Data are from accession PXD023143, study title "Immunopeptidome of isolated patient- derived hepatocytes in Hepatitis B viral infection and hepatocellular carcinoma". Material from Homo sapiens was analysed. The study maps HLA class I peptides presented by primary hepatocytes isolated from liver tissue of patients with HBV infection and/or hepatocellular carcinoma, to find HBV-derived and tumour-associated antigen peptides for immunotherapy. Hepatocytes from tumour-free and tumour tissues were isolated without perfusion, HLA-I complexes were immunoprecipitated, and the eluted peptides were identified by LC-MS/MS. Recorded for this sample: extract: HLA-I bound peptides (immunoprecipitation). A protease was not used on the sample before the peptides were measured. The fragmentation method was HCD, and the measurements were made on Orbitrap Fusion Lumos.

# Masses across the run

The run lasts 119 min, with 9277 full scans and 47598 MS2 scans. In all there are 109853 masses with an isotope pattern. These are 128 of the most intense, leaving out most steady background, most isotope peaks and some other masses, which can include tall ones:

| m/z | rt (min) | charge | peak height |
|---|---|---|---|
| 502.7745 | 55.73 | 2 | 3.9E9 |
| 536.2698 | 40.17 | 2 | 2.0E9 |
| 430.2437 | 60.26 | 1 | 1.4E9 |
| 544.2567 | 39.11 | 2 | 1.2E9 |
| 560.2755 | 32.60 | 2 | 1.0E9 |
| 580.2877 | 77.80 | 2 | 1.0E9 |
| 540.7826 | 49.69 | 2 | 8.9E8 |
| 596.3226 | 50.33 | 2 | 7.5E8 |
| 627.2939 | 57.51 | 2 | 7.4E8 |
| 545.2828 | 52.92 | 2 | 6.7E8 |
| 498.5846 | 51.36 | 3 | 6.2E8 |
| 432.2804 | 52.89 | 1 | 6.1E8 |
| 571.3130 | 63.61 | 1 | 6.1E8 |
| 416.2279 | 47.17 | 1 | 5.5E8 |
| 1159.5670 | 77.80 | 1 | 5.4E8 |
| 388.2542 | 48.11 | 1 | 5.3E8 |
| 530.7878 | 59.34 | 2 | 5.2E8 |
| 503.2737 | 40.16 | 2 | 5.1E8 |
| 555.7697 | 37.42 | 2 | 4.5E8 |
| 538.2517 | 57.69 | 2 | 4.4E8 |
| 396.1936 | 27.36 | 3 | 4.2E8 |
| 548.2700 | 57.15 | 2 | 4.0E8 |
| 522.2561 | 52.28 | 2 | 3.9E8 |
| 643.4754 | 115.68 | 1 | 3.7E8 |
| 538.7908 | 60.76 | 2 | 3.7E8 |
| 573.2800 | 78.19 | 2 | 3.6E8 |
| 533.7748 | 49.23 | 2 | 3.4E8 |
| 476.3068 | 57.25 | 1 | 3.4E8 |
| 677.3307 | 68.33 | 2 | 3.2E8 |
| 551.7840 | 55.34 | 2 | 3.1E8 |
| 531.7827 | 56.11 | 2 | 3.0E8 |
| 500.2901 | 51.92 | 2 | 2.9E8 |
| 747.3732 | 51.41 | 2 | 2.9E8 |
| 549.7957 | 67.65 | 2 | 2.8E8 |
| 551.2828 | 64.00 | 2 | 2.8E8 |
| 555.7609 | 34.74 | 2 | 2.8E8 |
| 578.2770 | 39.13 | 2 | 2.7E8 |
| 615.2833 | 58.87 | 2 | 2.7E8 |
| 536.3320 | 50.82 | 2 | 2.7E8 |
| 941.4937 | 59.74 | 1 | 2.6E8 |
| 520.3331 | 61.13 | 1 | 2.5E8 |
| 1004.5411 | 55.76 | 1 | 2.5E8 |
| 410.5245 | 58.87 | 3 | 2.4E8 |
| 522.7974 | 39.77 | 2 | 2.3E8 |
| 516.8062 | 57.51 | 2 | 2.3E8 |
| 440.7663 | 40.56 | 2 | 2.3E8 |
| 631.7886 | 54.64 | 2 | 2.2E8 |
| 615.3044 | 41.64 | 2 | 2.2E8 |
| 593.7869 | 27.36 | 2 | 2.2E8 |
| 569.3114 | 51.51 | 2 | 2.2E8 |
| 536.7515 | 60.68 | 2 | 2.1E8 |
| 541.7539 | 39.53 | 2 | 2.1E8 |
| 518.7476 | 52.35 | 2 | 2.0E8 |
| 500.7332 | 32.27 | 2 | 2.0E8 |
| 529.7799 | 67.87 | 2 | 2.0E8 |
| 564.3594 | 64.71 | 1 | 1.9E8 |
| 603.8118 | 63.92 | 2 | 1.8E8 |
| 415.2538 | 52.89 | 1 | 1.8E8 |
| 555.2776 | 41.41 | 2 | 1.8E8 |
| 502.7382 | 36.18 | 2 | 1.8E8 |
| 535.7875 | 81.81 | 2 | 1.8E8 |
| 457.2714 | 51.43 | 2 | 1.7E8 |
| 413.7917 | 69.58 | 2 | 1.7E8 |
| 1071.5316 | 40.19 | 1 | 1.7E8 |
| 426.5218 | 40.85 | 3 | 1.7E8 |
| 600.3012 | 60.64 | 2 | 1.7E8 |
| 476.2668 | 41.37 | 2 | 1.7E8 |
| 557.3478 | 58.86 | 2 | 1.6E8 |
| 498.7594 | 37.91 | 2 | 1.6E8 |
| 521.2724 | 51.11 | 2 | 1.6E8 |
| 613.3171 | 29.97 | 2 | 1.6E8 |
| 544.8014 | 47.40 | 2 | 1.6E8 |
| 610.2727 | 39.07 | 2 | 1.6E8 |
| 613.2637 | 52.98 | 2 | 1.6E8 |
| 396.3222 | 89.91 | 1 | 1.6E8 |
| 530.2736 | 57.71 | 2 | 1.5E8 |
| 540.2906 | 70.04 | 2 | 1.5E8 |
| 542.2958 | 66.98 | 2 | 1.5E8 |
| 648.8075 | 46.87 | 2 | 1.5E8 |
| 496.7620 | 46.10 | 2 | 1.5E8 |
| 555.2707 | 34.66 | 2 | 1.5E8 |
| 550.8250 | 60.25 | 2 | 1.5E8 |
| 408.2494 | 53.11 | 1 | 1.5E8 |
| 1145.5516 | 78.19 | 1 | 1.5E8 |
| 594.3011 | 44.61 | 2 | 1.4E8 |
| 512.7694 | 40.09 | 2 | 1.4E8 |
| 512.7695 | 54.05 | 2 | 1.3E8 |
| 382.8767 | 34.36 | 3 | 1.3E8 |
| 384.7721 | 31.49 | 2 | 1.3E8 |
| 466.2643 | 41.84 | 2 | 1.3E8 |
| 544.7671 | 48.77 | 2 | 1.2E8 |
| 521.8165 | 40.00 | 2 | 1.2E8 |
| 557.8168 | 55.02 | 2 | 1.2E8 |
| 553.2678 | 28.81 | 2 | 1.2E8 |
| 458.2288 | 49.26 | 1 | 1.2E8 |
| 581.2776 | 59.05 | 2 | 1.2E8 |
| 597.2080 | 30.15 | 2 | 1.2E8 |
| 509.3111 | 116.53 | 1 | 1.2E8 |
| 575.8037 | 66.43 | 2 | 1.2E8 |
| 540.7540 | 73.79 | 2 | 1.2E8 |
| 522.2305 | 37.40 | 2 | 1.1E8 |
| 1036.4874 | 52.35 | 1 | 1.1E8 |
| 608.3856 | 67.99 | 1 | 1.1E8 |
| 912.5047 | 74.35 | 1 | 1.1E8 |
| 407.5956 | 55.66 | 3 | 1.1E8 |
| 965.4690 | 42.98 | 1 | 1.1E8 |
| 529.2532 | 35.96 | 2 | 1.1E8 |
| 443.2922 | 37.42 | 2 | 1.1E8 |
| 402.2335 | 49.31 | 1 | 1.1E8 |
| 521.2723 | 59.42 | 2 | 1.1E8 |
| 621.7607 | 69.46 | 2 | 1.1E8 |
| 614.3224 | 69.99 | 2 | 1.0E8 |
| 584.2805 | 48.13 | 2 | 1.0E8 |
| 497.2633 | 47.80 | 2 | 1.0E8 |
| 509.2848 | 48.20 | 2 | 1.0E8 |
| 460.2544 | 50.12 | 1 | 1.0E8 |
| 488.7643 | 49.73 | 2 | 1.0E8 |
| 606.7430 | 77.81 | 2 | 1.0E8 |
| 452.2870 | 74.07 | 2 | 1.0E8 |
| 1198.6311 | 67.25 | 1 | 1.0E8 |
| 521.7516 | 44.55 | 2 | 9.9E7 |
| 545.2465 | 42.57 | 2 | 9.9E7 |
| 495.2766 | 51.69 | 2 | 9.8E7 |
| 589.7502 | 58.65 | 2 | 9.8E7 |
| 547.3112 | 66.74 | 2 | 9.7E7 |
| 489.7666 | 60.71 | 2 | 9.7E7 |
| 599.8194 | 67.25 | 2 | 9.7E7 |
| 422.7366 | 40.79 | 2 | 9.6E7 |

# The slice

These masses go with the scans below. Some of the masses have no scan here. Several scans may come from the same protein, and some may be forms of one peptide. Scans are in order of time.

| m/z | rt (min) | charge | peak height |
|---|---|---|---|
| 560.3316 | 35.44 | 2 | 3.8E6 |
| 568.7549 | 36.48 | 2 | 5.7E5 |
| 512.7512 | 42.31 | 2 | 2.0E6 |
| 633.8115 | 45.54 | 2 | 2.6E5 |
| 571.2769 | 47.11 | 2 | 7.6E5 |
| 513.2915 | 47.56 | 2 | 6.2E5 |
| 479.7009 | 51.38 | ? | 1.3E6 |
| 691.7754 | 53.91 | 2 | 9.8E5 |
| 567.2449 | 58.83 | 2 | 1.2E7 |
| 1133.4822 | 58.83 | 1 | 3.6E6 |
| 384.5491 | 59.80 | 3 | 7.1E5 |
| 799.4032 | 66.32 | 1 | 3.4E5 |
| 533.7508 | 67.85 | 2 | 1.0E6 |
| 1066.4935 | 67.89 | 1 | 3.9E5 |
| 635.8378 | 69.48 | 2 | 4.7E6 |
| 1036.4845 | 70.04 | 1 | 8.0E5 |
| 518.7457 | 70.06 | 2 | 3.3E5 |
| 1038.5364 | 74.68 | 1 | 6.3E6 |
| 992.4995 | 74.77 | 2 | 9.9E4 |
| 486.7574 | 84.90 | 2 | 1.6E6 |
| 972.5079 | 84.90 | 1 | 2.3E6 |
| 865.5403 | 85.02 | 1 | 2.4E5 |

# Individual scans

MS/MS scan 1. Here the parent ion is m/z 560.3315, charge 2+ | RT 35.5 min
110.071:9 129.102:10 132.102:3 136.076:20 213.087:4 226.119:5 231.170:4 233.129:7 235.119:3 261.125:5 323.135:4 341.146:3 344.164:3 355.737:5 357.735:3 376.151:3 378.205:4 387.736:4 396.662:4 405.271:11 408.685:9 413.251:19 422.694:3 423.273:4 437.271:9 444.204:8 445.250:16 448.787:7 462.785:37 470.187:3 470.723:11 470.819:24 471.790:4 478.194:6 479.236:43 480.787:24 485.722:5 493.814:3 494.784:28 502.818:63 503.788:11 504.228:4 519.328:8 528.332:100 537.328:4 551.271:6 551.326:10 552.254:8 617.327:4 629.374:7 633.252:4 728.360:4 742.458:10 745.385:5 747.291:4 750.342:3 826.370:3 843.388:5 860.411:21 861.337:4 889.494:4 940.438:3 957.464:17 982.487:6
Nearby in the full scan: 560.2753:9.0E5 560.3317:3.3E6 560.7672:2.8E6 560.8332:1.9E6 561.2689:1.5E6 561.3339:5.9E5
Possible sequences:
- DTRKKIM[Oxidation]VL - firm, 99%
From: SEC14-like protein 2 (SEC14L2, O76054)
Fragment annotation: 528.332 = parent-CH4SO++ | 502.818 = y8++ | 494.784 = b8++ | 470.819 = y8-CH4SO++ | 445.250 = b7++ | 742.458 = b6+ | 551.326 = parent-H2O++ | 629.374 = b5+ | 231.170 = y2+ | 889.494 = b7+ | 378.205 = y3+ | 132.102 = y1+ | 493.814 = y8-H2O++
Likely also present: YPDQENNKL, 2+, precursor 560.77. Ions: 261.125 = b2+ | 376.151 = b3+ | 617.327 = y5+ | 633.252 = b5+ | 745.385 = y6+ | 747.291 = b6+ | 860.411 = y7+ | 861.337 = b7+ | 957.464 = y8+

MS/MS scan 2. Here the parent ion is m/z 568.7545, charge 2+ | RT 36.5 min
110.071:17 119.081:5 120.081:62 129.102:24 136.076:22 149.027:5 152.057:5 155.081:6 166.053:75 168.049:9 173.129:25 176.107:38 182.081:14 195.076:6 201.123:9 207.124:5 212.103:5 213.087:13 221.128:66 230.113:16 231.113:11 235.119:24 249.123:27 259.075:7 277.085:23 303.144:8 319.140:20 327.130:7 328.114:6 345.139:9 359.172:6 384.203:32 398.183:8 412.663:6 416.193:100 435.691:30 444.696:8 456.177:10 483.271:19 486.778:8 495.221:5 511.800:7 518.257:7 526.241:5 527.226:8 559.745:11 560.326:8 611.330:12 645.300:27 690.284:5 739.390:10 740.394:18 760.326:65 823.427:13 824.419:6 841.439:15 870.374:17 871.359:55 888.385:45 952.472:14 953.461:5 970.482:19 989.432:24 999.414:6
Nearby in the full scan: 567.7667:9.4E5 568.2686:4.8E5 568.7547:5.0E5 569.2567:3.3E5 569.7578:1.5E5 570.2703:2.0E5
Possible sequences:
- FTQDTQPHY - firm, 99%
From: Cytoplasmic dynein 1 heavy chain 1 (DYNC1H1, Q14204)
Fragment annotation: 416.193 = y3+ | 221.128 = a2+ | 760.326 = y6+ | 120.081 = F immonium | 871.359 = y7-NH3+ | 888.385 = y7+ | 435.691 = y7-H2O++ | 645.300 = y5+ | 249.123 = b2+ | 235.119 = PH internal | 989.432 = y8+ | 136.076 = Y immonium | 319.140 = y2+ | 870.374 = y7-H2O+ | 110.071 = H immonium | 230.113 = TQ internal | 182.081 = y1+ | 559.745 = parent-H2O++ | 231.113 = b2-H2O+ | 345.139 = TQD internal | 444.696 = y7++ | 398.183 = y3-H2O+ | 527.226 = y4-NH3+ | 327.130 = TQD-H2O internal | 359.172 = b3-H2O+ | 207.124 = PH-CO internal | 526.241 = y4-H2O+ | 495.221 = y8++ | 212.103 = TQ-H2O internal

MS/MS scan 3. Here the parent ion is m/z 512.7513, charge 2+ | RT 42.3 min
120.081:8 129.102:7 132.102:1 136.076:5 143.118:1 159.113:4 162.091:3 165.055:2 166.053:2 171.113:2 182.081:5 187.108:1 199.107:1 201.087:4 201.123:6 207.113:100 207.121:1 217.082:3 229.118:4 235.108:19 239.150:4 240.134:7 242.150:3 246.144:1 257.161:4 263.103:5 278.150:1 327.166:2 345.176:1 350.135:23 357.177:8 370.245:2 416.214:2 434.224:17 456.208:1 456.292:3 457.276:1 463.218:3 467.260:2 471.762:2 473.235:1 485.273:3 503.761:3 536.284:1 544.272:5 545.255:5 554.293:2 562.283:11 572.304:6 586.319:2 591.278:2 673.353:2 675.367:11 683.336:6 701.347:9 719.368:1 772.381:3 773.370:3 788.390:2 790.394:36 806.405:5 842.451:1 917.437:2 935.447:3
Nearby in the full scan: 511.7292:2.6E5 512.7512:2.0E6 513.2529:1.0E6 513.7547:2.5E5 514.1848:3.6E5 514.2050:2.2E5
Possible sequences:
- SFDLQKSEA - firm, 99%
From: SEC14-like protein 2 (SEC14L2, O76054)
Fragment annotation: 207.113 = a2+ | 790.394 = y7+ | 350.135 = b3+ | 235.108 = b2+ | 434.224 = y4+ | 675.367 = y6+ | 562.283 = y5+ | 120.081 = F immonium | 357.177 = DLQ internal | 201.123 = DL-CO internal | 545.255 = y5-NH3+ | 806.405 = b7+ | 263.103 = FD internal | 544.272 = y5-H2O+ | 257.161 = QK internal | 201.087 = y2-H2O+ | 229.118 = DL internal | 242.150 = LQ internal | 773.370 = y7-NH3+ | 772.381 = y7-H2O+ | 485.273 = DLQK internal | 217.082 = SE internal | 463.218 = b4+ | 935.447 = b8+ | 788.390 = b7-H2O+ | 327.166 = KSE-H2O internal | 917.437 = b8-H2O+ | 370.245 = LQK internal | 416.214 = y4-H2O+ | 591.278 = b5+ | 457.276 = LQKS internal | 719.368 = b6+ | 345.176 = KSE internal | 473.235 = QKSE internal

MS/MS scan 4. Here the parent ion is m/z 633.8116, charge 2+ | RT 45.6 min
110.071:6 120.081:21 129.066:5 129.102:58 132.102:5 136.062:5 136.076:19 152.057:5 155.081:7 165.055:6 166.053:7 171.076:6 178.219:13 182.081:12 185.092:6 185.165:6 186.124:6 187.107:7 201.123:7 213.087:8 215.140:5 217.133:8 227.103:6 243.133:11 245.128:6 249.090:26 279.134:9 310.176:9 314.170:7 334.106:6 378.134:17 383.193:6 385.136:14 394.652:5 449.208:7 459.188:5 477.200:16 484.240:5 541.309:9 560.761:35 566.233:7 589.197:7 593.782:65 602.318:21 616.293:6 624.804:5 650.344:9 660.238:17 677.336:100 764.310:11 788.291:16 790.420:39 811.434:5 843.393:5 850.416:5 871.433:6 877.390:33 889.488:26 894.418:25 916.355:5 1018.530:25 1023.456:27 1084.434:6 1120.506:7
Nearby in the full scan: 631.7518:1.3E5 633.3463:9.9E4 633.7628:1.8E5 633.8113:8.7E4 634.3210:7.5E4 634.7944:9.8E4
Possible sequences:
- M[Oxidation]TEVLPNQRY - firm, 99%
From: SEC14-like protein 2 (SEC14L2, O76054)
Fragment annotation: 677.336 = y5+ | 790.420 = y6+ | 249.090 = b2+ | 889.488 = y7+ | 1018.530 = y8+ | 136.076 = Y immonium | 378.134 = b3+ | 477.200 = b4+ | 182.081 = y1+ | 449.208 = a4+ | 185.092 = b2-CH4SO+ | 459.188 = b4-H2O+ | 624.804 = parent-H2O++

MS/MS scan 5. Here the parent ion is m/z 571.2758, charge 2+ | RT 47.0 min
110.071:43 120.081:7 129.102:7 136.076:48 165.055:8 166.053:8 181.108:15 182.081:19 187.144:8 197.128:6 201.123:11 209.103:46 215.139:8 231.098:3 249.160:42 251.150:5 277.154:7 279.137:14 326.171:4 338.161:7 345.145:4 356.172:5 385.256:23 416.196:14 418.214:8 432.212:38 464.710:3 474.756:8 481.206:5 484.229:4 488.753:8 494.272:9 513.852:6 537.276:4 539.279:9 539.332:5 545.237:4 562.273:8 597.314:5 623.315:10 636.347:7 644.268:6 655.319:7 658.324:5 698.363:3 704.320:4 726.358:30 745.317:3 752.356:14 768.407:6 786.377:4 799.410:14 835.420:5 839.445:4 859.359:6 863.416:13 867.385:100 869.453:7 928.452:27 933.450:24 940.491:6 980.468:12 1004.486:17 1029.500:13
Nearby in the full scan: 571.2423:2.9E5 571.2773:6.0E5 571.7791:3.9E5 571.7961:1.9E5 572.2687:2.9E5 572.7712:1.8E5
Possible sequences:
- HAFQLEHIM[Oxidation] - firm, 99%
From: Cytoplasmic dynein 1 heavy chain 1 (DYNC1H1, Q14204)
Fragment annotation: 209.103 = b2+ | 110.071 = H immonium | 432.212 = b7++ | 726.358 = b6+ | 933.450 = y7+ | 1004.486 = y8+ | 181.108 = a2+ | 416.196 = y3+ | 279.137 = y2+ | 863.416 = b7+ | 539.279 = parent-CH4SO++ | 166.053 = y1+ | 488.753 = b8++ | 562.273 = parent-H2O++ | 869.453 = y7-CH4SO+ | 338.161 = b3-H2O+ | 120.081 = F immonium | 940.491 = y8-CH4SO+ | 597.314 = b5+ | 835.420 = a7+ | 658.324 = y5+ | 356.172 = b3+ | 786.377 = y6+ | 545.237 = y4+ | 484.229 = b4+ | 698.363 = a6+
Likely also present: LTEYVRAQY, 2+, precursor 571.80. Ions: 182.081 = y1+ | 215.139 = b2+ | 537.276 = y4+ | 636.347 = y5+ | 799.410 = y6+ | 928.452 = y7+ | 1029.500 = y8+

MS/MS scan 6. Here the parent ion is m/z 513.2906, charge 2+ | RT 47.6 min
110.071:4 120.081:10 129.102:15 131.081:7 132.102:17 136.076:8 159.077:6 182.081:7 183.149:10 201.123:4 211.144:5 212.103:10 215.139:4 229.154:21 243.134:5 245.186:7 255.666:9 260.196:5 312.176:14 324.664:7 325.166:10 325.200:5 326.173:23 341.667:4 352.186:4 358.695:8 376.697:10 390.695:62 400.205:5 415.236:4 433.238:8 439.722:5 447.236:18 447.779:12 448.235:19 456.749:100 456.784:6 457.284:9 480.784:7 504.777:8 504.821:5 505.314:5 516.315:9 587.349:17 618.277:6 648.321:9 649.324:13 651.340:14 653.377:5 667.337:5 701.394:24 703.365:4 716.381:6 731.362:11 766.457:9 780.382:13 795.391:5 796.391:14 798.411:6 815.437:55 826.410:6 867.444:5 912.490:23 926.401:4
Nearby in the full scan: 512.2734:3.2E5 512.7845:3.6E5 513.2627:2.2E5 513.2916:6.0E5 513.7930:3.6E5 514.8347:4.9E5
Possible sequences:
- LPNNAERVL - firm, 99%
From: Cytoplasmic dynein 1 heavy chain 1 (DYNC1H1, Q14204)
Fragment annotation: 456.749 = y8++ | 815.437 = y7+ | 701.394 = y6+ | 912.490 = y8+ | 448.235 = y8-NH3++ | 587.349 = y5+ | 132.102 = y1+ | 183.149 = a2+ | 516.315 = y4+ | 504.777 = parent-NH3++ | 798.411 = y7-NH3+ | 211.144 = b2+

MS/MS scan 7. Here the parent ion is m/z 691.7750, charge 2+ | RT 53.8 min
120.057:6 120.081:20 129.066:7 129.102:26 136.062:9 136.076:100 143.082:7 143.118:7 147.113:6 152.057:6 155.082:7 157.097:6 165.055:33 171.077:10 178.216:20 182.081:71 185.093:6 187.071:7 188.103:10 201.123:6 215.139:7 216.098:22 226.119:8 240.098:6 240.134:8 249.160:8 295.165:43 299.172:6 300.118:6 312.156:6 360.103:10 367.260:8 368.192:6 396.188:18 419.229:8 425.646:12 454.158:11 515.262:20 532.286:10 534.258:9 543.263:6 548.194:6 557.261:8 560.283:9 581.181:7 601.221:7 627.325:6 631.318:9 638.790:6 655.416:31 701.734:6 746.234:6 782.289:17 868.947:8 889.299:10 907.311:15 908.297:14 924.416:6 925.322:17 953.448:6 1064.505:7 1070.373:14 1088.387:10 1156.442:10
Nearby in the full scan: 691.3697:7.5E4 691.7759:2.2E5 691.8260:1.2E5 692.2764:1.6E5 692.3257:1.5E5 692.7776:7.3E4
Possible sequences:
- NTEDSSM[Oxidation]SGYLY - good, 90%
From: FYVE, RhoGEF and PH domain-containing protein 6 (FGD6, Q6ZV73)
Fragment annotation: 136.076 = Y immonium | 182.081 = y1+ | 295.165 = y2+ | 216.098 = b2+ | 925.322 = b9+ | 907.311 = b9-H2O+ | 908.297 = b9-NH3+ | 1070.373 = b10-H2O+ | 188.103 = a2+ | 1088.387 = b10+

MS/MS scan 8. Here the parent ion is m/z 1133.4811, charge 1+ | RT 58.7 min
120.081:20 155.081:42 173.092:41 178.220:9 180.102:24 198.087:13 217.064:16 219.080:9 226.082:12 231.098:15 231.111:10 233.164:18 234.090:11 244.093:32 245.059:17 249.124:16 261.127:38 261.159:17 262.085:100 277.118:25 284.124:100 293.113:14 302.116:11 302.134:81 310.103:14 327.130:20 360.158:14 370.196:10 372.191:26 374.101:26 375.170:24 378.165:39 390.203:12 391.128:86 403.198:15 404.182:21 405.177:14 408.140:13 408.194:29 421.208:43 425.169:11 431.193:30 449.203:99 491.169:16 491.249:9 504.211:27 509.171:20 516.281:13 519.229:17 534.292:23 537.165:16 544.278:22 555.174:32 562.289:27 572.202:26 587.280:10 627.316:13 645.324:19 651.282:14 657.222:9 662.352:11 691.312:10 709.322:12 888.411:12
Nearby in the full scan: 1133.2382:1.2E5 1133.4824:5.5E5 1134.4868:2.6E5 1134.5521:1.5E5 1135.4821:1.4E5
Possible sequences:
- ATEFIM[Oxidation]NEY - firm, 99%
From: Cytoplasmic dynein 1 heavy chain 1 (DYNC1H1, Q14204)
Fragment annotation: 449.203 = b4+ | 391.128 = M[Oxidation]NE internal | 302.134 = b3+ | 421.208 = a4+ | 173.092 = b2+ | 378.165 = TEF internal | 555.174 = y4-NH3+ | 431.193 = b4-H2O+ | 408.194 = FIM[Oxidation] internal | 504.211 = IM[Oxidation]NE internal | 562.289 = b5+ | 372.191 = EFI-H2O internal | 572.202 = y4+ | 375.170 = IM[Oxidation]N internal | 534.292 = a5+ | 544.278 = b5-H2O+ | 120.081 = F immonium | 645.324 = b6-CH4SO+ | 360.158 = TEF-H2O internal | 293.113 = y2-H2O+ | 390.203 = EFI internal | 888.411 = b8-CH4SO+ | 709.322 = b6+ | 425.169 = y3+ | 691.312 = b6-H2O+ | 491.249 = TEFI internal

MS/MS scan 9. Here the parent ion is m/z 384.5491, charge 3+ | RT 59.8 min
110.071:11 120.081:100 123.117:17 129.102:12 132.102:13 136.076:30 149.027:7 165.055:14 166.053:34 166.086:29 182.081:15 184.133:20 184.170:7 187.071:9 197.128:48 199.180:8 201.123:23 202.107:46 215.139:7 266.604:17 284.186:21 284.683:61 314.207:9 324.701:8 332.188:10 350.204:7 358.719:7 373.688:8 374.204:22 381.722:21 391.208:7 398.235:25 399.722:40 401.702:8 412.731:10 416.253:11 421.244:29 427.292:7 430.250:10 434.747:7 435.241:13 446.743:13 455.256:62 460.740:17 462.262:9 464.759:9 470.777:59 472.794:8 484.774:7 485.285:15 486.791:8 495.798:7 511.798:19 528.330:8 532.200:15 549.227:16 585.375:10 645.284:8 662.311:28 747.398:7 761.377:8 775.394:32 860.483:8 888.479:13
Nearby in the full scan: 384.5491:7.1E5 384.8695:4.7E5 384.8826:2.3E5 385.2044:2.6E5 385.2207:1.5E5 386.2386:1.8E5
Possible sequences: no peptide assigned

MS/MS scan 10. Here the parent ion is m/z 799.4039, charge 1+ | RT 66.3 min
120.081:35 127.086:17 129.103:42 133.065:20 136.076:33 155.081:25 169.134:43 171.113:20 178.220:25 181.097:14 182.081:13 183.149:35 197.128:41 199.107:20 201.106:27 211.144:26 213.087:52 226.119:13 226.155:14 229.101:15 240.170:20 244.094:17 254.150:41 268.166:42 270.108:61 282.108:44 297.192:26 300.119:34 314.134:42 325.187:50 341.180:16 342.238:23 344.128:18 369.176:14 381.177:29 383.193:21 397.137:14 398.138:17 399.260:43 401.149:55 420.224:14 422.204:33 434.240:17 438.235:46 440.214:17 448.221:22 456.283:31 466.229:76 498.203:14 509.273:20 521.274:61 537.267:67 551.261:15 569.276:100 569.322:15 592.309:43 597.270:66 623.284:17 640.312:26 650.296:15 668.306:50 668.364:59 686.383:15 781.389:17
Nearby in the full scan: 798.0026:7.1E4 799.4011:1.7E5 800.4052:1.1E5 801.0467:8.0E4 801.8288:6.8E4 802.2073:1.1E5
Possible sequences:
- MPDGPVAL - firm, 99%
From: Cytoplasmic dynein 1 heavy chain 1 (DYNC1H1, Q14204)
Fragment annotation: 569.276 = a6+ | 466.229 = PDGPV internal | 537.267 = PDGPVA internal | 597.270 = b6+ | 270.108 = PDG internal | 668.364 = y7+ | 401.149 = b4+ | 668.306 = b7+ | 325.187 = GPVA internal | 399.260 = y4+ | 268.166 = PVA internal | 254.150 = GPV internal | 456.283 = y5+ | 201.106 = a2+ | 640.312 = a7+ | 344.128 = b3+ | 781.389 = parent-H2O+ | 650.296 = b7-H2O+ | 229.101 = b2+ | 498.203 = b5+ | 369.176 = DGPV internal

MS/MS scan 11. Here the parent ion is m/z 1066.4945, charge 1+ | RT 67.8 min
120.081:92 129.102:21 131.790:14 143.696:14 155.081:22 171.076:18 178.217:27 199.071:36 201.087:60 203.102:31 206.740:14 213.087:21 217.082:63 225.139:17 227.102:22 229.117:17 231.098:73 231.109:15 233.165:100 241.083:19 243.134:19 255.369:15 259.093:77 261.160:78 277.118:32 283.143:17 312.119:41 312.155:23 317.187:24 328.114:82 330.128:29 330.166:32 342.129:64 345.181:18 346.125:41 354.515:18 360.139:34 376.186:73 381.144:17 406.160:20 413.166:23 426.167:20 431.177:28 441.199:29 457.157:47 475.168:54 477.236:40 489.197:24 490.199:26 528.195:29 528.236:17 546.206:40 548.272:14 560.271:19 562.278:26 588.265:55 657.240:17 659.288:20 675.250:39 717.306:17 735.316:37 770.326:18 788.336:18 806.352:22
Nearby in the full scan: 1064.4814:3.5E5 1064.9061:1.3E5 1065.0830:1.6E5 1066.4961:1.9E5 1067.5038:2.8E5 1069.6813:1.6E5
Possible sequences:
- FLDTEEAEL - good, 85%
- other - speculative, 15%
From: Regulator of nonsense transcripts 1 (UPF1, Q92900)
Fragment annotation: 233.165 = a2+ | 120.081 = F immonium | 328.114 = DTE-H2O internal | 261.160 = b2+ | 376.186 = b3+ | 342.129 = TEE-H2O internal | 588.265 = b5-H2O+ | 475.168 = DTEE internal | 346.125 = DTE internal | 312.119 = EEA-H2O internal | 477.236 = b4+ | 735.316 = b6+ | 360.139 = TEE internal | 330.166 = LDT internal | 330.128 = EEA internal | 431.177 = TEEA internal | 312.155 = LDT-H2O internal | 806.352 = b7+ | 243.134 = y2-H2O+ | 788.336 = b7-H2O+ | 717.306 = b6-H2O+

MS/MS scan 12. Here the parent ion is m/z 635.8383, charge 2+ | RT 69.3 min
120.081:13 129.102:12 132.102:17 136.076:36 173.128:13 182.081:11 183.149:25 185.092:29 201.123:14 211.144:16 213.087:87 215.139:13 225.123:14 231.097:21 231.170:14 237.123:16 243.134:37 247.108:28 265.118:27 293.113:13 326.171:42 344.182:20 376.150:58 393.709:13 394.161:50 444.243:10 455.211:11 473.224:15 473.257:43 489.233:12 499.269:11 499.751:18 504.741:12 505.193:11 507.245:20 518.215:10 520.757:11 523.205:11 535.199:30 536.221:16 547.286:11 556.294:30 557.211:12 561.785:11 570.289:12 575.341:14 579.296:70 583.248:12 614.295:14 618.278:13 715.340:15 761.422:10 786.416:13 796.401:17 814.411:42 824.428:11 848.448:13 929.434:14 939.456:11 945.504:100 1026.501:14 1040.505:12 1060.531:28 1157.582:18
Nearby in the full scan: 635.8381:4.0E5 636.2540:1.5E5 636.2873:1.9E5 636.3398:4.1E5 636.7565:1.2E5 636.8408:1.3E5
Possible sequences:
- IPDPSWKDTVL - firm, 99%
From: D-amino-acid oxidase (DAO, P14920)
Fragment annotation: 945.504 = y8+ | 579.296 = y10++ | 473.257 = y8++ | 326.171 = b3+ | 1060.531 = y9+ | 183.149 = a2+ | 1157.582 = y10+ | 132.102 = y1+ | 211.144 = b2+ | 715.340 = PSWKDT internal | 614.295 = PSWKD internal | 575.341 = y5+ | 231.170 = y2+ | 848.448 = y7+ | 570.289 = b10++ | 1040.505 = b9+ | 583.248 = PDPSW internal | 824.428 = b7+ | 499.269 = PSWK internal | 939.456 = b8+ | 520.757 = b9++ | 444.243 = KDTV internal | 761.422 = y6+

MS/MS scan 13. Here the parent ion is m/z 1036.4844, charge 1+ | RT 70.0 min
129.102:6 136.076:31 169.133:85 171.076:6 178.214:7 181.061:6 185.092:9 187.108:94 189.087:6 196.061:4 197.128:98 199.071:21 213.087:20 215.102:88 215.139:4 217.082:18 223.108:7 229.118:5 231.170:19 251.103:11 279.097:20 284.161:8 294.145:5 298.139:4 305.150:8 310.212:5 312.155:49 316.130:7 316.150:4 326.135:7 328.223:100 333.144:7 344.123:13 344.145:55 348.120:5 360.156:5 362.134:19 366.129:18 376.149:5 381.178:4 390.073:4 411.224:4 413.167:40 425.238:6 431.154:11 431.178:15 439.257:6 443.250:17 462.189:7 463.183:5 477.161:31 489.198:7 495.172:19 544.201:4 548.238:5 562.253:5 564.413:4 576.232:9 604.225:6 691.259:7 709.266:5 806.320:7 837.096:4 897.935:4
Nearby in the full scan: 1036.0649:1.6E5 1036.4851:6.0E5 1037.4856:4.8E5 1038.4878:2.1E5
Possible sequences:
- DVESYDPVL - firm, 99%
From: Cytoplasmic dynein 1 heavy chain 1 (DYNC1H1, Q14204)
Fragment annotation: 328.223 = y3+ | 197.128 = PV internal | 187.108 = a2+ | 215.102 = b2+ | 169.133 = PV-CO internal | 344.145 = b3+ | 312.155 = DPV internal | 413.167 = b4-H2O+ | 136.076 = Y immonium | 199.071 = ES-H2O internal | 213.087 = DP internal | 279.097 = YD internal | 231.170 = y2+ | 495.172 = ESYD internal | 217.082 = ES internal | 366.129 = SYD internal | 443.250 = y4+ | 431.178 = b4+ | 251.103 = SY internal | 185.092 = DP-CO internal | 576.232 = b5-H2O+ | 223.108 = SY-CO internal | 691.259 = b6-H2O+ | 806.320 = b7+ | 425.238 = y4-H2O+ | 189.087 = ES-CO internal | 376.149 = YDP internal | 310.212 = y3-H2O+ | 709.266 = b6+ | 463.183 = SYDP internal | 348.120 = SYD-H2O internal | 229.118 = VE internal | 316.150 = a3+

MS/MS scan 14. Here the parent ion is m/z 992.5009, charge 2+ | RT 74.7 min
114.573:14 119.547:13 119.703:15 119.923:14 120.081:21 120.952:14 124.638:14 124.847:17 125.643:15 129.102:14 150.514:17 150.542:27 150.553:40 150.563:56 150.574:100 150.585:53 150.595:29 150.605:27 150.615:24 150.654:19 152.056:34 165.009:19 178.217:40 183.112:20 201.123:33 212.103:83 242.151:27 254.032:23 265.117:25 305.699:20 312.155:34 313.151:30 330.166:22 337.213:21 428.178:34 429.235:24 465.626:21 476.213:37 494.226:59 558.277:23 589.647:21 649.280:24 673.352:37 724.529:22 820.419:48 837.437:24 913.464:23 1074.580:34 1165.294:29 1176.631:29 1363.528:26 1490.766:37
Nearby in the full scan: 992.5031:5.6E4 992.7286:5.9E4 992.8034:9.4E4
Possible sequences:
- VTEVEIFGKATSIDPNTY - good, 90%
From: Cytoplasmic dynein 1 heavy chain 1 (DYNC1H1, Q14204)
Fragment annotation: 494.226 = y4+ | 1490.766 = b14+ | 476.213 = y4-H2O+ | 428.178 = DPNT internal | 312.155 = b3-H2O+ | 1074.580 = b10+ | 201.123 = b2+ | 313.151 = PNT internal | 265.117 = y2-H2O+ | 429.235 = b4+ | 558.277 = b5+ | 330.166 = b3+ | 120.081 = F immonium | 183.112 = b2-H2O+

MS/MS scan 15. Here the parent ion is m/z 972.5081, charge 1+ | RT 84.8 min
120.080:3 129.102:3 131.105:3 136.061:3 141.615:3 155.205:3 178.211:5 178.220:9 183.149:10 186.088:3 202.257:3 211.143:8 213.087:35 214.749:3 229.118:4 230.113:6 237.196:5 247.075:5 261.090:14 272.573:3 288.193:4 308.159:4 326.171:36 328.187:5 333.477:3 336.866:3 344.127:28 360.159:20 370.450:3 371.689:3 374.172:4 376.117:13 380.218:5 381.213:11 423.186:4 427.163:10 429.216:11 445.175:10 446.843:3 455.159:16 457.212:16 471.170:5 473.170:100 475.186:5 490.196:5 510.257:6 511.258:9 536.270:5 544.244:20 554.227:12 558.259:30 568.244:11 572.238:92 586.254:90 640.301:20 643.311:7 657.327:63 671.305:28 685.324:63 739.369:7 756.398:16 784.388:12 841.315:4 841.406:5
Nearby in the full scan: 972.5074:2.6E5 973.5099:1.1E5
Possible sequences:
- LPDMEVVGL - firm, 99%
From: Cytoplasmic dynein 1 heavy chain 1 (DYNC1H1, Q14204)
Fragment annotation: 473.170 = PDME internal | 572.238 = PDMEV internal | 586.254 = b5+ | 685.324 = b6+ | 657.327 = a6+ | 326.171 = b3+ | 558.259 = a5+ | 344.127 = PDM internal | 671.305 = PDMEVV internal | 360.159 = MEV internal | 457.212 = b4+ | 756.398 = a7+ | 376.117 = DME internal | 784.388 = b7+ | 429.216 = a4+ | 568.244 = b5-H2O+ | 183.149 = a2+ | 211.143 = b2+ | 841.406 = b8+ | 475.186 = DMEV internal | 328.187 = EVV internal | 288.193 = y3+

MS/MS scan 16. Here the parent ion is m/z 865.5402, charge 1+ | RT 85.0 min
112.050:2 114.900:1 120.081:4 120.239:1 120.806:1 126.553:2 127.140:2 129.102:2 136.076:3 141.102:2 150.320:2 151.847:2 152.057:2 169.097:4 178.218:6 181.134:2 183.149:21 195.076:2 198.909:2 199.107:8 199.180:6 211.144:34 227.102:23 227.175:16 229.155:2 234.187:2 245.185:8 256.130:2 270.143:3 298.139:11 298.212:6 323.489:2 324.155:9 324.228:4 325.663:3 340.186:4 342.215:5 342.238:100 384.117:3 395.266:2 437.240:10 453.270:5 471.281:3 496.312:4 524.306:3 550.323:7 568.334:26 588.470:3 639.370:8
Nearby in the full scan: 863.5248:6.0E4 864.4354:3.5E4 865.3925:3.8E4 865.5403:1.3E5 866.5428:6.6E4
Possible sequences:
- LLAPEPLL - firm, 99%
From: Endoplasmic reticulum aminopeptidase 1 (ERAP1, Q9NZ08)
Fragment annotation: 342.238 = y3+ | 211.144 = PL internal | 568.334 = y5+ | 227.102 = PE internal | 183.149 = PL-CO internal | 227.175 = b2+ | 298.139 = APE internal | 437.240 = PEPL internal | 324.155 = PEP internal | 639.370 = y6+ | 245.185 = y2+ | 199.107 = PE-CO internal | 550.323 = y5-H2O+ | 199.180 = a2+ | 298.212 = b3+ | 453.270 = y4-H2O+ | 169.097 = AP internal | 324.228 = y3-H2O+ | 496.312 = a5+ | 340.186 = EPL internal | 524.306 = b5+ | 471.281 = y4+ | 395.266 = b4+ | 141.102 = AP-CO internal

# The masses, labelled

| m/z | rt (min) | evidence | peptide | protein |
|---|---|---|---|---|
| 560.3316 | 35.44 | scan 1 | DTRKKIM[Oxidation]VL | SEC14L2 |
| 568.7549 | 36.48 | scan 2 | FTQDTQPHY | DYNC1H1 |
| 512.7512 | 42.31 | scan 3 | SFDLQKSEA | SEC14L2 |
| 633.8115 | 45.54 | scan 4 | M[Oxidation]TEVLPNQRY | SEC14L2 |
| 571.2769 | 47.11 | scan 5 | HAFQLEHIM[Oxidation] | DYNC1H1 |
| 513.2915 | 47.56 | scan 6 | LPNNAERVL | DYNC1H1 |
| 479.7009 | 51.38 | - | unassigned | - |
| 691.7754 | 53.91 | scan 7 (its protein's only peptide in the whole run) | NTEDSSM[Oxidation]SGYLY | FGD6 (rests on one peptide) |
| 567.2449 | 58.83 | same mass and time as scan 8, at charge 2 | ATEFIM[Oxidation]NEY | DYNC1H1 |
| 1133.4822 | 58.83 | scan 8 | ATEFIM[Oxidation]NEY | DYNC1H1 |
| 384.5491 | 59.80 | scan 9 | unassigned | - |
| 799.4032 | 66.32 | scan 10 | MPDGPVAL | DYNC1H1 |
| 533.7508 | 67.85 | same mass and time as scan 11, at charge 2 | FLDTEEAEL | UPF1 |
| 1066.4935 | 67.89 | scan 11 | FLDTEEAEL | UPF1 |
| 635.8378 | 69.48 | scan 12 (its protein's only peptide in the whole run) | IPDPSWKDTVL | DAO (rests on one peptide) |
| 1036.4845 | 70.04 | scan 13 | DVESYDPVL | DYNC1H1 |
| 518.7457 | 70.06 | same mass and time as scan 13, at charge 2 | DVESYDPVL | DYNC1H1 |
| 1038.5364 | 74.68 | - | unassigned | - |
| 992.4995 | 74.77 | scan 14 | VTEVEIFGKATSIDPNTY | DYNC1H1 |
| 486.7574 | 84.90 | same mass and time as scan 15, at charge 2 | LPDMEVVGL | DYNC1H1 |
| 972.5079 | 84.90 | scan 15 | LPDMEVVGL | DYNC1H1 |
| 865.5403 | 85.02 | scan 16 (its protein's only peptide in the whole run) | LLAPEPLL | ERAP1 (rests on one peptide) |

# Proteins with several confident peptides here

- Scans 1, 3 and 4: 3 peptides of SEC14-like protein 2 (SEC14L2, O76054). These scans cover residues 46-54, 212-220 and 333-342 of its 403 residues.
- Scans 2, 5, 6, 8, 10, 13, 14 and 15: 8 peptides of Cytoplasmic dynein 1 heavy chain 1 (DYNC1H1, Q14204). These scans cover residues 1026-1033, 1721-1738, 2439-2447, 2612-2620, 2784-2792, 3596-3604, 3637-3645 and 4323-4331 of its 4646 residues.